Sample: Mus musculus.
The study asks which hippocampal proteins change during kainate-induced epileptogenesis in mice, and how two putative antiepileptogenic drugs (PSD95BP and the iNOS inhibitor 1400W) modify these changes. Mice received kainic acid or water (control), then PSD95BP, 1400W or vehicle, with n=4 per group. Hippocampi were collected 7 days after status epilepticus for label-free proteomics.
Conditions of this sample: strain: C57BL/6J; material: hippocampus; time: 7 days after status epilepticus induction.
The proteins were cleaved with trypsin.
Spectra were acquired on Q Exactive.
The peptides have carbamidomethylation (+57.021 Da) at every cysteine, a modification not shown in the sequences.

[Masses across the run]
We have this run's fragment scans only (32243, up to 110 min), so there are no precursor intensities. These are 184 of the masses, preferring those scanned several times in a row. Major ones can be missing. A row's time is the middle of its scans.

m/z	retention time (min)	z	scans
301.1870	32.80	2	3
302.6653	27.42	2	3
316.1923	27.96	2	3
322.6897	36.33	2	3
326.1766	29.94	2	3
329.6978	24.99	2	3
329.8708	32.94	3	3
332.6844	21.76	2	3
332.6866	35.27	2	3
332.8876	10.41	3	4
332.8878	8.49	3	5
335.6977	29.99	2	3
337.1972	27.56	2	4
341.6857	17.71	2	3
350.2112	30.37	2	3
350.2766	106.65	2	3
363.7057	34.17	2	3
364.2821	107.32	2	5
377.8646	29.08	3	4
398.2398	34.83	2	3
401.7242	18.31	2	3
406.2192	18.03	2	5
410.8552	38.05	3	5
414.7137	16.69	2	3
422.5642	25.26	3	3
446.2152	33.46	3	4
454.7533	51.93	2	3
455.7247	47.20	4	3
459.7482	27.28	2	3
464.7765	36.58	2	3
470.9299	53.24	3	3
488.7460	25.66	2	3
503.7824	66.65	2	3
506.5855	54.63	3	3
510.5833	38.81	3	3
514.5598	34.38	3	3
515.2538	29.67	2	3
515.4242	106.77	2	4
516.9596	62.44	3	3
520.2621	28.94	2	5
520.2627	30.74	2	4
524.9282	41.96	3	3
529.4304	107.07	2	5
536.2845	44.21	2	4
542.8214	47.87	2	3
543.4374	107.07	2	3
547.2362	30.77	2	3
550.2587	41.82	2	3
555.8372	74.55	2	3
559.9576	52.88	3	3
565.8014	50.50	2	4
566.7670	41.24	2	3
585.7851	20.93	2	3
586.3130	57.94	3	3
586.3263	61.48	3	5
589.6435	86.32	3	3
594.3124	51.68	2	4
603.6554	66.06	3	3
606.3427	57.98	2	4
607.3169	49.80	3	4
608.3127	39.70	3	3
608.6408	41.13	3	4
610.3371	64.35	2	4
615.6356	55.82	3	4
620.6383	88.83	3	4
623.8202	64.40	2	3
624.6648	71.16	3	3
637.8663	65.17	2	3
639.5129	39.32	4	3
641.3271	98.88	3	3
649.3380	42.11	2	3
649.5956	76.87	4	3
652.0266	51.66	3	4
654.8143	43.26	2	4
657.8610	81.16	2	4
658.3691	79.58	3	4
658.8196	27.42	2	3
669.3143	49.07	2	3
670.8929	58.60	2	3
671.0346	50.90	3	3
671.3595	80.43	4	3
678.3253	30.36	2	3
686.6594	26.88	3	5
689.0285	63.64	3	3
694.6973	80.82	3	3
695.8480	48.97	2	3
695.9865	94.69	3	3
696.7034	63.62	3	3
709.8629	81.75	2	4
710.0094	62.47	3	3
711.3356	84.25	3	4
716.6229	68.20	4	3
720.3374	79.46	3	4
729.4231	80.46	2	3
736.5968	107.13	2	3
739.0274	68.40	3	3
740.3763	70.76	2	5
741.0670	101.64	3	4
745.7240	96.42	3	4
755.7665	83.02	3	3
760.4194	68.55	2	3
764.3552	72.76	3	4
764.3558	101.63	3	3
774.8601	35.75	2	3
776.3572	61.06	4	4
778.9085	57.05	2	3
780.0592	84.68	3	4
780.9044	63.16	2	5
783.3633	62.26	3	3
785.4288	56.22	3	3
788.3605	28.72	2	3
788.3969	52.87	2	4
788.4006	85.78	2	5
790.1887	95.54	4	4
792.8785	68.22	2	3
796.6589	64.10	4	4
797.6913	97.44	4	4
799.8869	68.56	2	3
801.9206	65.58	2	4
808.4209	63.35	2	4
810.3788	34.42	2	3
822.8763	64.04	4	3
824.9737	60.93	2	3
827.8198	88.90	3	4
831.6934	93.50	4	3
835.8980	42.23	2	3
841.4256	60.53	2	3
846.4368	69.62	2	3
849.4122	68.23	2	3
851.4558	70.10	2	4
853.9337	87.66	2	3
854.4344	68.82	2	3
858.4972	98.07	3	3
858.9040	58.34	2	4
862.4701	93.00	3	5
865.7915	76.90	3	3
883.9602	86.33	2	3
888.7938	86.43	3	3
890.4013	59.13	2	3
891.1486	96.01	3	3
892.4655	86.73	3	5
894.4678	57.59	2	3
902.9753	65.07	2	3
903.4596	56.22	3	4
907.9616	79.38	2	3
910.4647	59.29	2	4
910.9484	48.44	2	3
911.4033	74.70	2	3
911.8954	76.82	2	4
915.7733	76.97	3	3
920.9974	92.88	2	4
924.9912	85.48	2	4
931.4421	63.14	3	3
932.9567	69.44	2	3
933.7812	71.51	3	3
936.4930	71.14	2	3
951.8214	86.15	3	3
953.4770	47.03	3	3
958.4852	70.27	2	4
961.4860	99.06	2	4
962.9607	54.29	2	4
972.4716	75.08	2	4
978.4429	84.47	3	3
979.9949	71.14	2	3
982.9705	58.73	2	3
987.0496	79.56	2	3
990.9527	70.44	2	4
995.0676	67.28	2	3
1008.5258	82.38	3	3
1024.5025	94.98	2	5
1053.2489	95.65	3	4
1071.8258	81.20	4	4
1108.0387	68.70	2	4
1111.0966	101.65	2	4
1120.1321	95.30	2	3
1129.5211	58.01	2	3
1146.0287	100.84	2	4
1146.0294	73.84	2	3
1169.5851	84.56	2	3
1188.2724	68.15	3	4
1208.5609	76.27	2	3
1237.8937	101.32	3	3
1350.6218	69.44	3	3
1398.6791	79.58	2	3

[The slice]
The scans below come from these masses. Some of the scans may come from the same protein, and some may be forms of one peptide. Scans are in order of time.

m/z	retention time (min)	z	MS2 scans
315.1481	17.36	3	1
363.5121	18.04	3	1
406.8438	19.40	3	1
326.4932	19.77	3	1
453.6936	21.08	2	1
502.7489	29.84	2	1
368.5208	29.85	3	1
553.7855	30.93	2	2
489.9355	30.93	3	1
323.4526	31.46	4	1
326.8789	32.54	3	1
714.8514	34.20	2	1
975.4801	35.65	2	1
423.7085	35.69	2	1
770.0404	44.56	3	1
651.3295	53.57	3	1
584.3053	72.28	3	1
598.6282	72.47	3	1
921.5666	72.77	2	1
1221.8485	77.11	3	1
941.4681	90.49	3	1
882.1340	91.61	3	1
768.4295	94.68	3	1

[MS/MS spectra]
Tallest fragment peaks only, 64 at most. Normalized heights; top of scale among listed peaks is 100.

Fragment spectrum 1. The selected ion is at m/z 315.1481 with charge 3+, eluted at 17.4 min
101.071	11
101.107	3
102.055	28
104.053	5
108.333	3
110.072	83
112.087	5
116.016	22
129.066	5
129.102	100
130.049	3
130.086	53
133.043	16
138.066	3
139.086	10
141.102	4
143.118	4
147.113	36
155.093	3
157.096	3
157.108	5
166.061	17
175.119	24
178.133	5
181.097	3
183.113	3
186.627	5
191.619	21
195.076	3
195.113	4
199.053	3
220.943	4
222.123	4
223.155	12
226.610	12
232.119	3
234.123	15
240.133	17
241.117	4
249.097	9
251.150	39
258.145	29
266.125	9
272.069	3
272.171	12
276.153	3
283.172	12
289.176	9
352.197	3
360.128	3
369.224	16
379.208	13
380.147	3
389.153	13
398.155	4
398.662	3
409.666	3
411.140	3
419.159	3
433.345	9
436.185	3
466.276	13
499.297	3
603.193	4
Sequence: LHQECEK
Probability: 90%
Source protein: Heat shock protein 105 kDa (Hsph1, Q61699)
Fragment assignments: 147.113 = y1+ | 276.153 = y2+ | 436.185 = y3+ | 251.150 = b2+ | 379.208 = b3+ | 129.102 = y1-H2O+ | 130.086 = y1-NH3+ | 258.145 = y2-H2O+ | 419.159 = y3-NH3+ | 223.155 = a2+ | 101.071 = imm. Q | 101.107 = imm. K | 102.055 = imm. E | 110.072 = imm. H | 133.043 = imm. C(cam)

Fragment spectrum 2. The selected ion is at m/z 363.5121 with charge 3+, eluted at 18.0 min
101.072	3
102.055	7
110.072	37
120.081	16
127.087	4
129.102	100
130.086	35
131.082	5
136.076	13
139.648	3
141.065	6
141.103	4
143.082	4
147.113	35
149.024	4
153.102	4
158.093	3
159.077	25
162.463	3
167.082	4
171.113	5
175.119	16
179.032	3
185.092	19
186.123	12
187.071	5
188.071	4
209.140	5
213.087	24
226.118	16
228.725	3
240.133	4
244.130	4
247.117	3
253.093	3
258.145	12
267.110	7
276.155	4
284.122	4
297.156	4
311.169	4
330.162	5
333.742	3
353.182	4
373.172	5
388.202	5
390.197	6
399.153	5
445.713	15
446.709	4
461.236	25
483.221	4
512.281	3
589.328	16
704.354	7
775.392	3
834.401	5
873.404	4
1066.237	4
Sequence: TPDADKANEK
Probability: 99%
Source protein: Heat shock protein 105 kDa (Hsph1, Q61699)
Fragment assignments: 147.113 = y1+ | 276.155 = y2+ | 390.197 = y3+ | 461.236 = y4+ | 589.328 = y5+ | 704.354 = y6+ | 775.392 = y7+ | 388.202 = y7++ | 445.713 = y8++ | 129.102 = y1-H2O+ | 130.086 = y1-NH3+ | 258.145 = y2-H2O+ | 373.172 = y3-NH3+ | 171.113 = a2+ | 284.122 = int PDA | 399.153 = int PDAD | 102.055 = imm. E

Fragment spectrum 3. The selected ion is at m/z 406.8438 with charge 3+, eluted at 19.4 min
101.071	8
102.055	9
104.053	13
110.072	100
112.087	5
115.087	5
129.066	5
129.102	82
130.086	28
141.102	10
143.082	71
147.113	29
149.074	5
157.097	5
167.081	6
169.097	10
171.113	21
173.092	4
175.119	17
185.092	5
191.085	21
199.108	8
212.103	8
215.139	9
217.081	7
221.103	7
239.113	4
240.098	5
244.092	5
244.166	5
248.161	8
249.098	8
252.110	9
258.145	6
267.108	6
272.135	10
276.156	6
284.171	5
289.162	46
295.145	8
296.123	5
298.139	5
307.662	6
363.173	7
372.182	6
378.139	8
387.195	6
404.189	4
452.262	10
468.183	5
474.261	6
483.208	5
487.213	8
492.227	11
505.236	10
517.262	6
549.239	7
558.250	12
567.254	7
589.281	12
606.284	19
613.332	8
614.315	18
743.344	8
Sequence: SMQEHTTDNR
Probability: 99%
Source protein: Synaptojanin-1 (Synj1, Q8CHC4)
Fragment assignments: 175.119 = y1+ | 289.162 = y2+ | 404.189 = y3+ | 505.236 = y4+ | 606.284 = y5+ | 743.344 = y6+ | 272.135 = y2-NH3+ | 363.173 = y6-H2O++ | 191.085 = a2+ | 101.071 = imm. Q | 102.055 = imm. E | 104.053 = imm. M | 110.072 = imm. H | 112.087 = imm. R-NH3
Another precursor seems to contribute: KGEGDAAPSEEK/3 at m/z 406.53, with 147.113 = y1+ | 276.156 = y2+ | 487.213 = b5+ | 492.227 = y4+ | 558.250 = b6+ | 589.281 = y5+

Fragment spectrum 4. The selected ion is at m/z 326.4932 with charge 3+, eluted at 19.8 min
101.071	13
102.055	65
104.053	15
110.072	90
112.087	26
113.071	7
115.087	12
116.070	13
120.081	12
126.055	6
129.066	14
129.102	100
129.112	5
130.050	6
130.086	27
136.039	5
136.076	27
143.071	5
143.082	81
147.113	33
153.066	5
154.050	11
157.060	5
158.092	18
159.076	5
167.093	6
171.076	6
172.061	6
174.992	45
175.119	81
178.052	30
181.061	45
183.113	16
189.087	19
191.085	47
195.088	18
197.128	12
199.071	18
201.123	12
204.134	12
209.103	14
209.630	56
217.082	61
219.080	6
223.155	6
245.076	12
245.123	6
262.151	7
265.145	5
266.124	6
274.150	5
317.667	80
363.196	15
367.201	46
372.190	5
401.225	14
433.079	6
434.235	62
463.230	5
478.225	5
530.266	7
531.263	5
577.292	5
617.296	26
Sequence: DEVSESRR
Probability: 99%
Source protein: Neurofilament light polypeptide (Nefl, P08551)
Fragment assignments: 175.119 = y1+ | 209.630 = y3++ | 274.150 = y4++ | 317.667 = y5++ | 367.201 = y6++ | 245.076 = b2+ | 158.092 = y1-NH3+ | 401.225 = y3-NH3+ | 530.266 = y4-NH3+ | 265.145 = y4-H2O++ | 617.296 = y5-NH3+ | 217.082 = a2+ | 102.055 = imm. E | 112.087 = imm. R-NH3 | 129.112 = imm. R

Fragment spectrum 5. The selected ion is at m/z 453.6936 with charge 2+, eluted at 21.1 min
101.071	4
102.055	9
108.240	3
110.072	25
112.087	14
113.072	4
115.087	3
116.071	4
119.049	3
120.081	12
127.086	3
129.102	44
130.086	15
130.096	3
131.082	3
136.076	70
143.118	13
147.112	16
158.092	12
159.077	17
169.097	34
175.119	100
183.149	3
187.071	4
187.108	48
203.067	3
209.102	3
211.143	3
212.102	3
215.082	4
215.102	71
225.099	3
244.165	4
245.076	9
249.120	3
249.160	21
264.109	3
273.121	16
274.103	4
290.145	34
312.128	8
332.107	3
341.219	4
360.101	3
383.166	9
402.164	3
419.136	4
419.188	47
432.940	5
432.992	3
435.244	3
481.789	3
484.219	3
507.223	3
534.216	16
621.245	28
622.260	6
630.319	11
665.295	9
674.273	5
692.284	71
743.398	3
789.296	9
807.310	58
Sequence: VDASDEDR
Probability: 99%
Source protein: Synaptojanin-1 (Synj1, Q8CHC4)
Fragment assignments: 175.119 = y1+ | 290.145 = y2+ | 419.188 = y3+ | 534.216 = y4+ | 621.245 = y5+ | 692.284 = y6+ | 807.310 = y7+ | 215.102 = b2+ | 158.092 = y1-NH3+ | 273.121 = y2-NH3+ | 402.164 = y3-NH3+ | 674.273 = y6-H2O+ | 789.296 = y7-H2O+ | 187.108 = a2+ | 131.082 = int AS-CO | 159.077 = int AS | 187.071 = int DA | 203.067 = int SD | 245.076 = int DE | 274.103 = int DAS | 332.107 = int SDE | 360.101 = int DED | 102.055 = imm. E | 112.087 = imm. R-NH3

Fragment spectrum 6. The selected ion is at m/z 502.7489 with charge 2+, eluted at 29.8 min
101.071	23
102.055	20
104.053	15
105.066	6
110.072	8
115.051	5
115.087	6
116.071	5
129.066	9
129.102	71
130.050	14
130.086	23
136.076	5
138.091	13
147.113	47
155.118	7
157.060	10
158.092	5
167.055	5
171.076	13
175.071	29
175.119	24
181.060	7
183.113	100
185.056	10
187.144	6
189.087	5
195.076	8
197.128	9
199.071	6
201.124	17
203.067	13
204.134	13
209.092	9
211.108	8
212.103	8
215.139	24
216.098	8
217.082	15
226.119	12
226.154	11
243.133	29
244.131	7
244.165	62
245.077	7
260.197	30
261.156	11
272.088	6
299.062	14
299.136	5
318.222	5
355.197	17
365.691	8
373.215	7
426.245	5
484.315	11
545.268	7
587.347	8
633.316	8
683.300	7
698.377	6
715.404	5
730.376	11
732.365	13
Sequence: DSSQTLEPK
Probability: 99%
Source protein: Synaptojanin-1 (Synj1, Q8CHC4)
Fragment assignments: 147.113 = y1+ | 244.165 = y2+ | 373.215 = y3+ | 587.347 = y5+ | 715.404 = y6+ | 203.067 = b2+ | 129.102 = y1-H2O+ | 130.086 = y1-NH3+ | 226.154 = y2-H2O+ | 355.197 = y3-H2O+ | 698.377 = y6-NH3+ | 185.056 = b2-H2O+ | 272.088 = b3-H2O+ | 175.071 = a2+ | 101.071 = imm. Q | 102.055 = imm. E

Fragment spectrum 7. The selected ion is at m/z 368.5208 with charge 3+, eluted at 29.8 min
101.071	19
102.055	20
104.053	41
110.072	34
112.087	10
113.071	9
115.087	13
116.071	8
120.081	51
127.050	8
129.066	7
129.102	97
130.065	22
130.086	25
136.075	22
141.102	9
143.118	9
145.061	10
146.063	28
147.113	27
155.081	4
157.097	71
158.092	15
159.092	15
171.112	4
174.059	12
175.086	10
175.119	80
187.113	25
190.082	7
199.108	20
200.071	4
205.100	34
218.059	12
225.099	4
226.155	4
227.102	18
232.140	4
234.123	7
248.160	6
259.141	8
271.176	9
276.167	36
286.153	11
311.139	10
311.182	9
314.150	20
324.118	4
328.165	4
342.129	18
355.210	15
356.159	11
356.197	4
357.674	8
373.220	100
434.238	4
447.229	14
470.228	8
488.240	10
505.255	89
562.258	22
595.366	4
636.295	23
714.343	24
Sequence: NFKPEDPTR
Probability: 99%
Source protein: Dynamin-3 (Dnm3, Q8BZ98)
Fragment assignments: 175.119 = y1+ | 276.167 = y2+ | 373.220 = y3+ | 187.113 = y3++ | 714.343 = y6+ | 357.674 = y6++ | 158.092 = y1-NH3+ | 259.141 = y2-NH3+ | 355.210 = y3-H2O+ | 234.123 = a2+ | 324.118 = int PED-H2O | 342.129 = int PED | 470.228 = int KPED | 102.055 = imm. E | 112.087 = imm. R-NH3 | 120.081 = imm. F

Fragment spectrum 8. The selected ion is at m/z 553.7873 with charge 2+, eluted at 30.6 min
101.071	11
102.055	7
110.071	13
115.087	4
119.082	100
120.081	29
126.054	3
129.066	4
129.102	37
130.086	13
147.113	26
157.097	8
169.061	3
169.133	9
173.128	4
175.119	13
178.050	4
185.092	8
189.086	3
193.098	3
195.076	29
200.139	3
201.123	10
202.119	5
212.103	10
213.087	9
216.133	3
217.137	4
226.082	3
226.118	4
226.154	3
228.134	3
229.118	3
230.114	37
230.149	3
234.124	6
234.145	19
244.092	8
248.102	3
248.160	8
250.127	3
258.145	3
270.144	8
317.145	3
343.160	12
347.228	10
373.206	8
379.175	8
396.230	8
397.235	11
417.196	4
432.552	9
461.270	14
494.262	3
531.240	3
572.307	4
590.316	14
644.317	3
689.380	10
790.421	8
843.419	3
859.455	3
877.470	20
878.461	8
Sequence: TQSTVENLSK
Probability: 99%
Source protein: Glycerol kinase (Gk, Q64516)
Fragment assignments: 147.113 = y1+ | 234.145 = y2+ | 347.228 = y3+ | 461.270 = y4+ | 590.316 = y5+ | 689.380 = y6+ | 790.421 = y7+ | 877.470 = y8+ | 230.114 = b2+ | 317.145 = b3+ | 129.102 = y1-H2O+ | 130.086 = y1-NH3+ | 216.133 = y2-H2O+ | 572.307 = y5-H2O+ | 859.455 = y8-H2O+ | 494.262 = y9-H2O++ | 212.103 = b2-H2O+ | 213.087 = b2-NH3+ | 202.119 = a2+ | 343.160 = int VEN | 417.196 = int STVE | 101.071 = imm. Q | 102.055 = imm. E

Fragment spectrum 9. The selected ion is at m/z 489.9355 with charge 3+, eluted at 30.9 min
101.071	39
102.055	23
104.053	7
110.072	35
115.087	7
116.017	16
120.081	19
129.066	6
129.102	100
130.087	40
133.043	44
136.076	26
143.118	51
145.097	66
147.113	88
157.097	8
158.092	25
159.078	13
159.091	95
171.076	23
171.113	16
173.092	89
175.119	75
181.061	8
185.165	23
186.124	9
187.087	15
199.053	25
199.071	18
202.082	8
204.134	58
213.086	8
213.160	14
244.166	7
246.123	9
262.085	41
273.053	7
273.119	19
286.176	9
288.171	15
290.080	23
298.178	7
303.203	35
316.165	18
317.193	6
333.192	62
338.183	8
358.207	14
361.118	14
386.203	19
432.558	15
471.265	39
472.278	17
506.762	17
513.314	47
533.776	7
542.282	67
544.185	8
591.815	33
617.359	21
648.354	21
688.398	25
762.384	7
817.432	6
Sequence: not identified

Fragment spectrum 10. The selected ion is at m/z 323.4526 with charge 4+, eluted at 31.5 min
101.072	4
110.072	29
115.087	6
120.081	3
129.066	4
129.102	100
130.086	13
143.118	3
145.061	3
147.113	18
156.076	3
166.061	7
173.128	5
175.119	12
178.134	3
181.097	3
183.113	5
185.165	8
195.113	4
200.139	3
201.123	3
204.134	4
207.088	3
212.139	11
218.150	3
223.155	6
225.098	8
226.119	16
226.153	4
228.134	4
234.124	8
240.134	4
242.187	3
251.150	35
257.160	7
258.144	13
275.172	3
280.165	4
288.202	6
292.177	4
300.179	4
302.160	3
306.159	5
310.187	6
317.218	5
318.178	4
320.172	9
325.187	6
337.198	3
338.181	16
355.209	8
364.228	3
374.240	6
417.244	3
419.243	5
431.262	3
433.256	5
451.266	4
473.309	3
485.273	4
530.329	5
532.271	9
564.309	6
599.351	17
Sequence: LHSILKPQVQK
Probability: 99%
Source protein: Synaptojanin-1 (Synj1, Q8CHC4)
Fragment assignments: 147.113 = y1+ | 275.172 = y2+ | 374.240 = y3+ | 599.351 = y5+ | 300.179 = y5++ | 364.228 = y6++ | 251.150 = b2+ | 338.181 = b3+ | 451.266 = b4+ | 129.102 = y1-H2O+ | 130.086 = y1-NH3+ | 257.160 = y2-H2O+ | 258.144 = y2-NH3+ | 485.273 = y4-NH3+ | 320.172 = b3-H2O+ | 433.256 = b4-H2O+ | 223.155 = a2+ | 310.187 = a3+ | 325.187 = int PQV | 101.072 = imm. Q | 110.072 = imm. H

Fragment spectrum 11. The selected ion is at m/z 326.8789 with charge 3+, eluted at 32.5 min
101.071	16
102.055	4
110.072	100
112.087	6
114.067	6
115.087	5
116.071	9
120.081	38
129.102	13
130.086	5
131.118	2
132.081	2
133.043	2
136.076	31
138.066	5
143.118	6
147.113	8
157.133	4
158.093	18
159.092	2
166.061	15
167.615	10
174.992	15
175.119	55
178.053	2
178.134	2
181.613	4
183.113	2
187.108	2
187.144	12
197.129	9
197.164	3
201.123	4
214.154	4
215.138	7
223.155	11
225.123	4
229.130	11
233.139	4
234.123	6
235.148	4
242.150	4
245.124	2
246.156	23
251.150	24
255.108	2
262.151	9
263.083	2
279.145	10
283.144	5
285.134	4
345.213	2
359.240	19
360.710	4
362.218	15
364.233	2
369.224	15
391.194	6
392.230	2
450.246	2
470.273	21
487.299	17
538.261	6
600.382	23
Sequence: KIHLQIAR
Probability: 99%
Source protein: Polymerase (RNA) II (DNA directed) polypeptide M (Polr2m, A0A3B2WBC6)
Fragment assignments: 175.119 = y1+ | 246.156 = y2+ | 359.240 = y3+ | 487.299 = y4+ | 600.382 = y5+ | 369.224 = y6++ | 158.093 = y1-NH3+ | 229.130 = y2-NH3+ | 470.273 = y4-NH3+ | 360.710 = y6-NH3++ | 362.218 = b3-NH3+ | 181.613 = b3-NH3++ | 214.154 = int LQ-CO | 223.155 = int IH-CO | 242.150 = int LQ | 251.150 = int IH | 364.233 = int IHL | 101.071 = imm. Q | 110.072 = imm. H | 112.087 = imm. R-NH3

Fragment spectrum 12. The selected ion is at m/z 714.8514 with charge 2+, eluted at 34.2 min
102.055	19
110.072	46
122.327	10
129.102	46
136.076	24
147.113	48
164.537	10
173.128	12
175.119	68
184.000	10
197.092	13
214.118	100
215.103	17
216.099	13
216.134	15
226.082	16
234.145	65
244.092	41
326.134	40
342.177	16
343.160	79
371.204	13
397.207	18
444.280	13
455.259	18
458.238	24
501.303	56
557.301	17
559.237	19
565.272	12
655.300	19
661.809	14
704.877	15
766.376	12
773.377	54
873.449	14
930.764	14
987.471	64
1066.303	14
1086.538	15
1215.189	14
Sequence: VNEVDVSEVSHSK
Probability: 99%
Source protein: Disks large homolog 2 (Dlg2, Q91XM9)
Fragment assignments: 147.113 = y1+ | 234.145 = y2+ | 371.204 = y3+ | 458.238 = y4+ | 557.301 = y5+ | 773.377 = y7+ | 987.471 = y9+ | 1086.538 = y10+ | 214.118 = b2+ | 343.160 = b3+ | 129.102 = y1-H2O+ | 216.134 = y2-H2O+ | 197.092 = b2-NH3+ | 326.134 = b3-NH3+ | 215.103 = int VD | 216.099 = int NE-CO | 226.082 = int NE-H2O | 244.092 = int NE | 102.055 = imm. E | 110.072 = imm. H

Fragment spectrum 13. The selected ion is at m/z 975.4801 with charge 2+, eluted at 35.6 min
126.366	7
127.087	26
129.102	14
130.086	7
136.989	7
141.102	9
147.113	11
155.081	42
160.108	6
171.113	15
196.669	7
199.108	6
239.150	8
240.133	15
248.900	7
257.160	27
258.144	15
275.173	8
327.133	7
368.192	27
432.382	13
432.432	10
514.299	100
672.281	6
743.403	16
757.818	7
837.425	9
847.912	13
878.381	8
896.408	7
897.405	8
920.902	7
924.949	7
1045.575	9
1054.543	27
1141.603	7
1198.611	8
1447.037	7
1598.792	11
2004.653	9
Sequence: TPGPPSSQGSPVDTQPAAQK
Probability: 99%
Source protein: Synaptojanin-1 (Synj1, Q8CHC4)
Fragment assignments: 147.113 = y1+ | 275.173 = y2+ | 514.299 = y5+ | 743.403 = y7+ | 1054.543 = y10+ | 1141.603 = y11+ | 1198.611 = y12+ | 847.912 = y17++ | 924.949 = y19++ | 199.108 = b2+ | 896.408 = b10+ | 129.102 = y1-H2O+ | 130.086 = y1-NH3+ | 257.160 = y2-H2O+ | 258.144 = y2-NH3+ | 171.113 = a2+ | 127.087 = int PG-CO | 155.081 = int PG | 240.133 = int PAA | 368.192 = int QPAA

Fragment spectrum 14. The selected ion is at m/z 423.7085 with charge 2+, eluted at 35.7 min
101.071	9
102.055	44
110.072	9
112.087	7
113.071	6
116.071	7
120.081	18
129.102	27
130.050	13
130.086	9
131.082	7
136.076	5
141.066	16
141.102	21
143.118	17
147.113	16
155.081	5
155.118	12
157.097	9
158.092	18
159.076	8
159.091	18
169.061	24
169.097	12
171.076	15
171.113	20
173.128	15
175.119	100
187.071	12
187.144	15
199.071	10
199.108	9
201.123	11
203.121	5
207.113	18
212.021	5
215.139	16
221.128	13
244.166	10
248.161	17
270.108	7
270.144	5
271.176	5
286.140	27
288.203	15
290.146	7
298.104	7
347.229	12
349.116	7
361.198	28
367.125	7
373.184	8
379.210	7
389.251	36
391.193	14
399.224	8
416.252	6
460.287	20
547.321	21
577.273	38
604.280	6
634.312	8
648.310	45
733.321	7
Sequence: TPAWTDR
Probability: 99%
Source protein: Synaptojanin-1 (Synj1, Q8CHC4) (or a close relative)
Fragment assignments: 175.119 = y1+ | 290.146 = y2+ | 391.193 = y3+ | 577.273 = y4+ | 648.310 = y5+ | 373.184 = y6++ | 199.108 = b2+ | 270.144 = b3+ | 158.092 = y1-NH3+ | 171.113 = a2+ | 112.087 = imm. R-NH3 | 159.091 = imm. W

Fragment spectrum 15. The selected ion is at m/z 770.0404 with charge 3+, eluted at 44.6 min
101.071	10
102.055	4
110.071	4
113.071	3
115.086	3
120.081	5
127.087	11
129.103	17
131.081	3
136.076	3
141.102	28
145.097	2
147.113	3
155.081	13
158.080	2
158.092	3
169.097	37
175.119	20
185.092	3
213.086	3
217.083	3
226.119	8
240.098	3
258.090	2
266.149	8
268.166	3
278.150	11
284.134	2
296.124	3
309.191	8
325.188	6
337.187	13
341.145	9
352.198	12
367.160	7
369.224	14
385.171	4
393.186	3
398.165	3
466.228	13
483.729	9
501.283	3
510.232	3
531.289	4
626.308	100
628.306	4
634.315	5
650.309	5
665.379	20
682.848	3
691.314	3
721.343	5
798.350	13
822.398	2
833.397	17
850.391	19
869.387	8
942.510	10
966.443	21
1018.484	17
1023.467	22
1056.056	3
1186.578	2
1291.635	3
Sequence: APESPPAAEPAPAVGPAGDPCPPR
Probability: 99%
Source protein: Polymerase (RNA) II (DNA directed) polypeptide M (Polr2m, A0A3B2WBC6)
Fragment assignments: 175.119 = y1+ | 369.224 = y3+ | 626.308 = y5+ | 798.350 = y7+ | 869.387 = y8+ | 966.443 = y9+ | 483.729 = y9++ | 1023.467 = y10+ | 169.097 = b2+ | 385.171 = b4+ | 650.309 = b7+ | 721.343 = b8+ | 850.391 = b9+ | 1018.484 = b11+ | 1186.578 = b13+ | 158.092 = y1-NH3+ | 352.198 = y3-NH3+ | 367.160 = b4-H2O+ | 141.102 = a2+ | 822.398 = a9+ | 127.087 = int GP-CO | 155.081 = int GP | 185.092 = int SP | 213.086 = int DP | 217.083 = int ES | 226.119 = int GPA | 258.090 = int PC | 266.149 = int PPA | 268.166 = int PAV | 325.188 = int PAVG | 337.187 = int PPAA | 341.145 = int PAGD | 466.228 = int PPAAE | 102.055 = imm. E

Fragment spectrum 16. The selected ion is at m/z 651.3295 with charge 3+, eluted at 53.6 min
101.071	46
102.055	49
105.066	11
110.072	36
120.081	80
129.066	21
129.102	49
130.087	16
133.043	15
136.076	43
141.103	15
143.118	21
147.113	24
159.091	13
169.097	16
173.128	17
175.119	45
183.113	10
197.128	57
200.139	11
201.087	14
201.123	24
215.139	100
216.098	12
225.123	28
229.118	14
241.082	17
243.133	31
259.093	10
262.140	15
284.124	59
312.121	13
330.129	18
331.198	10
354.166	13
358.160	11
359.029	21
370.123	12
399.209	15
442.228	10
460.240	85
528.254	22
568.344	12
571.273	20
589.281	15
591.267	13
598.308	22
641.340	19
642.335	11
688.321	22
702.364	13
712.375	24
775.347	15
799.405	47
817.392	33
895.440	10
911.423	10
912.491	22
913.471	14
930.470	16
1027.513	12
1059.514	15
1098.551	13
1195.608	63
Sequence: LSQEEAVPADLSALESHR
Probability: 99%
Source protein: Microtubule-actin cross-linking factor 1, isoforms 1/2/3/4 (Macf1, Q9QXZ0)
Fragment assignments: 175.119 = y1+ | 399.209 = y3+ | 528.254 = y4+ | 641.340 = y5+ | 712.375 = y6+ | 799.405 = y7+ | 912.491 = y8+ | 1027.513 = y9+ | 1098.551 = y10+ | 1195.608 = y11+ | 598.308 = y11++ | 201.123 = b2+ | 911.423 = y17-NH3++ | 183.113 = b2-H2O+ | 173.128 = a2+ | 284.124 = int PAD | 312.121 = int EEA-H2O | 330.129 = int EEA | 101.071 = imm. Q | 102.055 = imm. E | 110.072 = imm. H
Another precursor seems to contribute: EIEIDIEPTDK/2 at m/z 651.33, with 147.113 = y1+ | 243.133 = b2+ | 262.140 = y2+ | 460.240 = y4+ | 589.281 = y5+ | 702.364 = y6+ | 817.392 = y7+ | 1059.514 = y9+

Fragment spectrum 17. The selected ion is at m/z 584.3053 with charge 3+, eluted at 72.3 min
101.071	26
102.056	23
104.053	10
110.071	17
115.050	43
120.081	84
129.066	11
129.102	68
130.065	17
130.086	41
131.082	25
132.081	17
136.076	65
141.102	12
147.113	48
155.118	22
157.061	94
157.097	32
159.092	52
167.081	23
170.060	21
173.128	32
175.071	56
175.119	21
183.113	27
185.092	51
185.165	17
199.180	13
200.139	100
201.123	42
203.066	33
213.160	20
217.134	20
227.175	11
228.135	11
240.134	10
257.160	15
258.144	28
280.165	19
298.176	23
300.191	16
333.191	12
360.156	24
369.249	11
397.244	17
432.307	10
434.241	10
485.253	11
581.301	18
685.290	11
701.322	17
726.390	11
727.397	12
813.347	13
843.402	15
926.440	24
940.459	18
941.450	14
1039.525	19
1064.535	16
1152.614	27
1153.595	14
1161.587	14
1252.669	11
Sequence: SDPSIVLLLQCDIQK + a sodium ion in place of a proton (+21.982 Da) (site open)
Probability: 90%
Source protein: Visinin-like protein 1 (Vsnl1, P62761)
Fragment assignments: 147.113 = y1+ | 685.290 = y5+ | 813.347 = y6+ | 926.440 = y7+ | 1039.525 = y8+ | 1152.614 = y9+ | 726.390 = y12++ | 203.066 = b2+ | 129.102 = y1-H2O+ | 130.086 = y1-NH3+ | 257.160 = y2-H2O+ | 258.144 = y2-NH3+ | 581.301 = b6-H2O+ | 175.071 = a2+ | 101.071 = imm. Q

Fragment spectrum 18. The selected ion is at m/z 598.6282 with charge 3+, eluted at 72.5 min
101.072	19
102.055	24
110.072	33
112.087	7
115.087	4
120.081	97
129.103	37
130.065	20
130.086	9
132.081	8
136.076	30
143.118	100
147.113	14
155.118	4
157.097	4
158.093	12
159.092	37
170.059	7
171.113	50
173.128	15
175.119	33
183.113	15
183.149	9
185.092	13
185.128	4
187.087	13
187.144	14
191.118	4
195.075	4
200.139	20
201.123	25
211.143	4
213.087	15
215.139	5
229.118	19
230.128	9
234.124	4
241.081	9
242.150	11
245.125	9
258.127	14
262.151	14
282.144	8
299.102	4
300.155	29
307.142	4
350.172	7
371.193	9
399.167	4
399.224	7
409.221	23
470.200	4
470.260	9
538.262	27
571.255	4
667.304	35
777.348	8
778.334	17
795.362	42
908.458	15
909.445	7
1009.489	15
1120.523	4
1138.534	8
Sequence: AVEVAWETLQEEFSR
Probability: 99%
Source protein: Dynamin-like GTPase OPA1, mitochondrial (Opa1, P58281)
Fragment assignments: 175.119 = y1+ | 262.151 = y2+ | 409.221 = y3+ | 538.262 = y4+ | 667.304 = y5+ | 795.362 = y6+ | 1009.489 = y8+ | 1138.534 = y9+ | 171.113 = b2+ | 300.155 = b3+ | 399.224 = b4+ | 470.260 = b5+ | 158.093 = y1-NH3+ | 245.125 = y2-NH3+ | 777.348 = y6-H2O+ | 778.334 = y6-NH3+ | 1120.523 = y9-H2O+ | 282.144 = b3-H2O+ | 143.118 = a2+ | 187.144 = int TL-CO | 201.123 = int VE-CO | 215.139 = int TL | 229.118 = int VE | 242.150 = int LQ | 371.193 = int LQE | 101.072 = imm. Q | 102.055 = imm. E | 112.087 = imm. R-NH3 | 120.081 = imm. F | 159.092 = imm. W

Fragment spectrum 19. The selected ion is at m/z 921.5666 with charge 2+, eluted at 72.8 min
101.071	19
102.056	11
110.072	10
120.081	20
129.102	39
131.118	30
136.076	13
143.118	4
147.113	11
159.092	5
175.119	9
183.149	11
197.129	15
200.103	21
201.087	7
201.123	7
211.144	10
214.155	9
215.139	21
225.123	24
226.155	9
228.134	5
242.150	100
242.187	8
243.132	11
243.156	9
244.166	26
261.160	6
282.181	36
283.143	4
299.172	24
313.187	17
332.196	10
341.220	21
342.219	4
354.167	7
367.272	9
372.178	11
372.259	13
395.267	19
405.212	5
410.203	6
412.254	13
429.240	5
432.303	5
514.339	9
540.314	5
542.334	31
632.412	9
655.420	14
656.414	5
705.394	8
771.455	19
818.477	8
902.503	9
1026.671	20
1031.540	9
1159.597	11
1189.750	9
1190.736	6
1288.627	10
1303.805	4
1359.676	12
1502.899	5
Sequence: LQVAQLYPIAIFIKPK
Probability: 99%
Source protein: Disks large homolog 2 (Dlg2, Q91XM9)
Fragment assignments: 147.113 = y1+ | 244.166 = y2+ | 372.259 = y3+ | 632.412 = y5+ | 1026.671 = y9+ | 242.150 = b2+ | 341.220 = b3+ | 412.254 = b4+ | 540.314 = b5+ | 129.102 = y1-H2O+ | 226.155 = y2-H2O+ | 225.123 = b2-NH3+ | 214.155 = a2+ | 282.181 = int PIA | 299.172 = int QVA | 313.187 = int AQL | 332.196 = int AIF | 395.267 = int PIAI | 405.212 = int QLY | 542.334 = int PIAIF | 655.420 = int PIAIFI | 101.071 = imm. Q | 120.081 = imm. F | 136.076 = imm. Y

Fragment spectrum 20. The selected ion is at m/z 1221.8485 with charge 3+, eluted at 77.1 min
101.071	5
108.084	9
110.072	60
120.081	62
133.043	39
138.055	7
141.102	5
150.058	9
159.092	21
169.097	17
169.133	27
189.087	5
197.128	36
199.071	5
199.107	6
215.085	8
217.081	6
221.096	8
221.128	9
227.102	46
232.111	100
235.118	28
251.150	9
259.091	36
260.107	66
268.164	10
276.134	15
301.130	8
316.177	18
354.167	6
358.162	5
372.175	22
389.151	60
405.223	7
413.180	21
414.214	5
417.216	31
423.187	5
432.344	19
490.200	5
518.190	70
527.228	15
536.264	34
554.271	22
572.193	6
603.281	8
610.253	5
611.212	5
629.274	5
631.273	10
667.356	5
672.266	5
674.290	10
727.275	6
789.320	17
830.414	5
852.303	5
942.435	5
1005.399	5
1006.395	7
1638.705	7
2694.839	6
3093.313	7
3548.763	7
Sequence: CVEELPEWNFDGSSTFQSEGSNSDMYLHPVAM
Probability: 90%
Source protein: Glutamine synthetase (Glul, P15105)
Fragment assignments: 150.058 = y1+ | 221.096 = y2+ | 417.216 = y4+ | 554.271 = y5+ | 667.356 = y6+ | 830.414 = y7+ | 260.107 = b2+ | 389.151 = b3+ | 518.190 = b4+ | 631.273 = b5+ | 674.290 = y12-NH3++ | 133.043 = a1+ | 232.111 = a2+ | 603.281 = a5+ | 169.133 = int PV-CO | 189.087 = int ST | 197.128 = int PV | 199.071 = int SE-H2O | 199.107 = int PE-CO | 217.081 = int SE | 227.102 = int PE | 235.118 = int HP | 251.150 = int LH | 259.091 = int EE | 268.164 = int PVA | 276.134 = int FQ | 301.130 = int WN | 354.167 = int EEL-H2O | 358.162 = int VEE | 372.175 = int EEL | 405.223 = int HPVA | 413.180 = int PEW | 414.214 = int YLH | 423.187 = int SSTF | 789.320 = int PEWNFD | 101.071 = imm. Q | 110.072 = imm. H | 120.081 = imm. F | 159.092 = imm. W

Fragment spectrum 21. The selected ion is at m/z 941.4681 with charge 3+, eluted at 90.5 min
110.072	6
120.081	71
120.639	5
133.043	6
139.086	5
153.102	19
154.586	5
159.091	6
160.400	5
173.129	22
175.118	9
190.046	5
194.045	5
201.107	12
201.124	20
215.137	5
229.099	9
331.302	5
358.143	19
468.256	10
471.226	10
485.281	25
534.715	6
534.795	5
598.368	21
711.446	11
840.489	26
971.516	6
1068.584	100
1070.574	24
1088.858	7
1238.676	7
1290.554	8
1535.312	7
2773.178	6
Sequence: SLEWDKELCEFFGIPMEILPNVR
Probability: 90%
Source protein: Glycerol kinase (Gk, Q64516)
Fragment assignments: 175.118 = y1+ | 485.281 = y4+ | 598.368 = y5+ | 711.446 = y6+ | 840.489 = y7+ | 971.516 = y8+ | 1068.584 = y9+ | 534.795 = y9++ | 1238.676 = y11+ | 201.124 = b2+ | 1290.554 = b10+ | 468.256 = y4-NH3+ | 173.129 = a2+ | 229.099 = int PM | 358.143 = int PME | 471.226 = int IPME | 120.081 = imm. F | 133.043 = imm. C(cam) | 159.091 = imm. W

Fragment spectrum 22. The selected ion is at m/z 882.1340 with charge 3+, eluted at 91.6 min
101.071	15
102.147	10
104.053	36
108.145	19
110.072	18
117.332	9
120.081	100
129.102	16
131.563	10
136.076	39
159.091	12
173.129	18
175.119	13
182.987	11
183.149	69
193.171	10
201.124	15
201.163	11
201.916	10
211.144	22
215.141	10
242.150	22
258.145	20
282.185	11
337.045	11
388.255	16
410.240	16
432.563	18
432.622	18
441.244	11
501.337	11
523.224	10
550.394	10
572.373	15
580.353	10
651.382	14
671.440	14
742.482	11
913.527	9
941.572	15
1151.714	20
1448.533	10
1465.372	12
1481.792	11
Sequence: SLGNEQWEFTLGMPLAQAVAILQK
Probability: 90%
Source protein: Phagosome assembly factor 1 (Phaf1, Q922R1)
Fragment assignments: 388.255 = y3+ | 501.337 = y4+ | 572.373 = y5+ | 671.440 = y6+ | 742.482 = y7+ | 941.572 = y9+ | 1151.714 = y11+ | 201.124 = b2+ | 258.145 = b3+ | 129.102 = y1-H2O+ | 173.129 = a2+ | 242.150 = int AVA | 410.240 = int PLAQ | 101.071 = imm. Q | 104.053 = imm. M | 120.081 = imm. F | 159.091 = imm. W

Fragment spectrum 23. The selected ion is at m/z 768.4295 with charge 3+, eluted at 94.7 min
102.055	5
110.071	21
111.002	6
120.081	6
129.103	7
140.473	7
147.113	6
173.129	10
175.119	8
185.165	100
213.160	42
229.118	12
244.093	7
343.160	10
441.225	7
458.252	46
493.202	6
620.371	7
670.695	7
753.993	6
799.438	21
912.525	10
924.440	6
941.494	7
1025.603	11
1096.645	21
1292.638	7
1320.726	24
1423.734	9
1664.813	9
Sequence: LVLDTVNEVSHALLELVPWR
Probability: 90%
Source protein: Microtubule-actin cross-linking factor 1, isoforms 1/2/3/4 (Macf1, Q9QXZ0)
Fragment assignments: 175.119 = y1+ | 458.252 = y3+ | 799.438 = y6+ | 912.525 = y7+ | 1025.603 = y8+ | 1096.645 = y9+ | 1320.726 = y11+ | 213.160 = b2+ | 441.225 = y3-NH3+ | 185.165 = a2+ | 229.118 = int LD | 244.093 = int NE | 343.160 = int VNE | 102.055 = imm. E | 110.071 = imm. H

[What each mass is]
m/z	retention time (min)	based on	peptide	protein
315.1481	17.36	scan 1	LHQECEK	Hsph1
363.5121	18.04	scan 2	TPDADKANEK	Hsph1
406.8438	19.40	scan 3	SMQEHTTDNR	Synj1
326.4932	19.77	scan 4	DEVSESRR	Nefl
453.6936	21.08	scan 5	VDASDEDR	Synj1
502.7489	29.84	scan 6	DSSQTLEPK	Synj1
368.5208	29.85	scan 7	NFKPEDPTR	Dnm3
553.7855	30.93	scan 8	TQSTVENLSK	Gk
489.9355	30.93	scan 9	not assigned	-
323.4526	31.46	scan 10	LHSILKPQVQK	Synj1
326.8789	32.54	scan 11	KIHLQIAR	Polr2m
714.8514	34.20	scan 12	VNEVDVSEVSHSK	Dlg2
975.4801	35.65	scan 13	TPGPPSSQGSPVDTQPAAQK	Synj1
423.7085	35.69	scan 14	TPAWTDR	Synj1 (or a close relative)
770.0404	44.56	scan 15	APESPPAAEPAPAVGPAGDPCPPR	Polr2m
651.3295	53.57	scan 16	LSQEEAVPADLSALESHR	Macf1
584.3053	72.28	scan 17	SDPSIVLLLQCDIQK with a sodium ion in place of a proton (+21.982 Da) (unlocalised)	Vsnl1
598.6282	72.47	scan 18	AVEVAWETLQEEFSR	Opa1
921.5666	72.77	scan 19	LQVAQLYPIAIFIKPK	Dlg2
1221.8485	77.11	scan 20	CVEELPEWNFDGSSTFQSEGSNSDMYLHPVAM	Glul
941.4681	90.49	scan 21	SLEWDKELCEFFGIPMEILPNVR	Gk
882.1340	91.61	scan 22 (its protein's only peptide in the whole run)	SLGNEQWEFTLGMPLAQAVAILQK	Phaf1 (rests on one peptide)
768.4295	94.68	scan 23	LVLDTVNEVSHALLELVPWR	Macf1

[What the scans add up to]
- Scans 1 and 2: 2 peptides of Heat shock protein 105 kDa (Hsph1, Q61699). These scans cover residues 266-272 and 568-577 of its 858 residues.
- Scans 3, 5, 6, 10, 13 and 14: 6 peptides of Synaptojanin-1 (Synj1, Q8CHC4). These scans cover residues 108-115, 148-157, 347-357, 801-807 and 1075-1103 of its 1574 residues. 1 of the peptides could also come from a close relative.
- Scans 8 and 21: 2 peptides of Glycerol kinase (Gk, Q64516). These scans cover residues 119-128 and 212-234 of its 559 residues.
- Scans 11 and 15: 2 peptides of Polymerase (RNA) II (DNA directed) polypeptide M (Polr2m, A0A3B2WBC6). These scans cover residues 7-30 and 75-82 of its 84 residues.
- Scans 12 and 19: 2 peptides of Disks large homolog 2 (Dlg2, Q91XM9). These scans cover residues 153-165 and 766-781 of its 852 residues.
- Scans 16 and 23: 2 peptides of Microtubule-actin cross-linking factor 1, isoforms 1/2/3/4 (Macf1, Q9QXZ0). These scans cover residues 1180-1197 and 5576-5595 of its 7354 residues.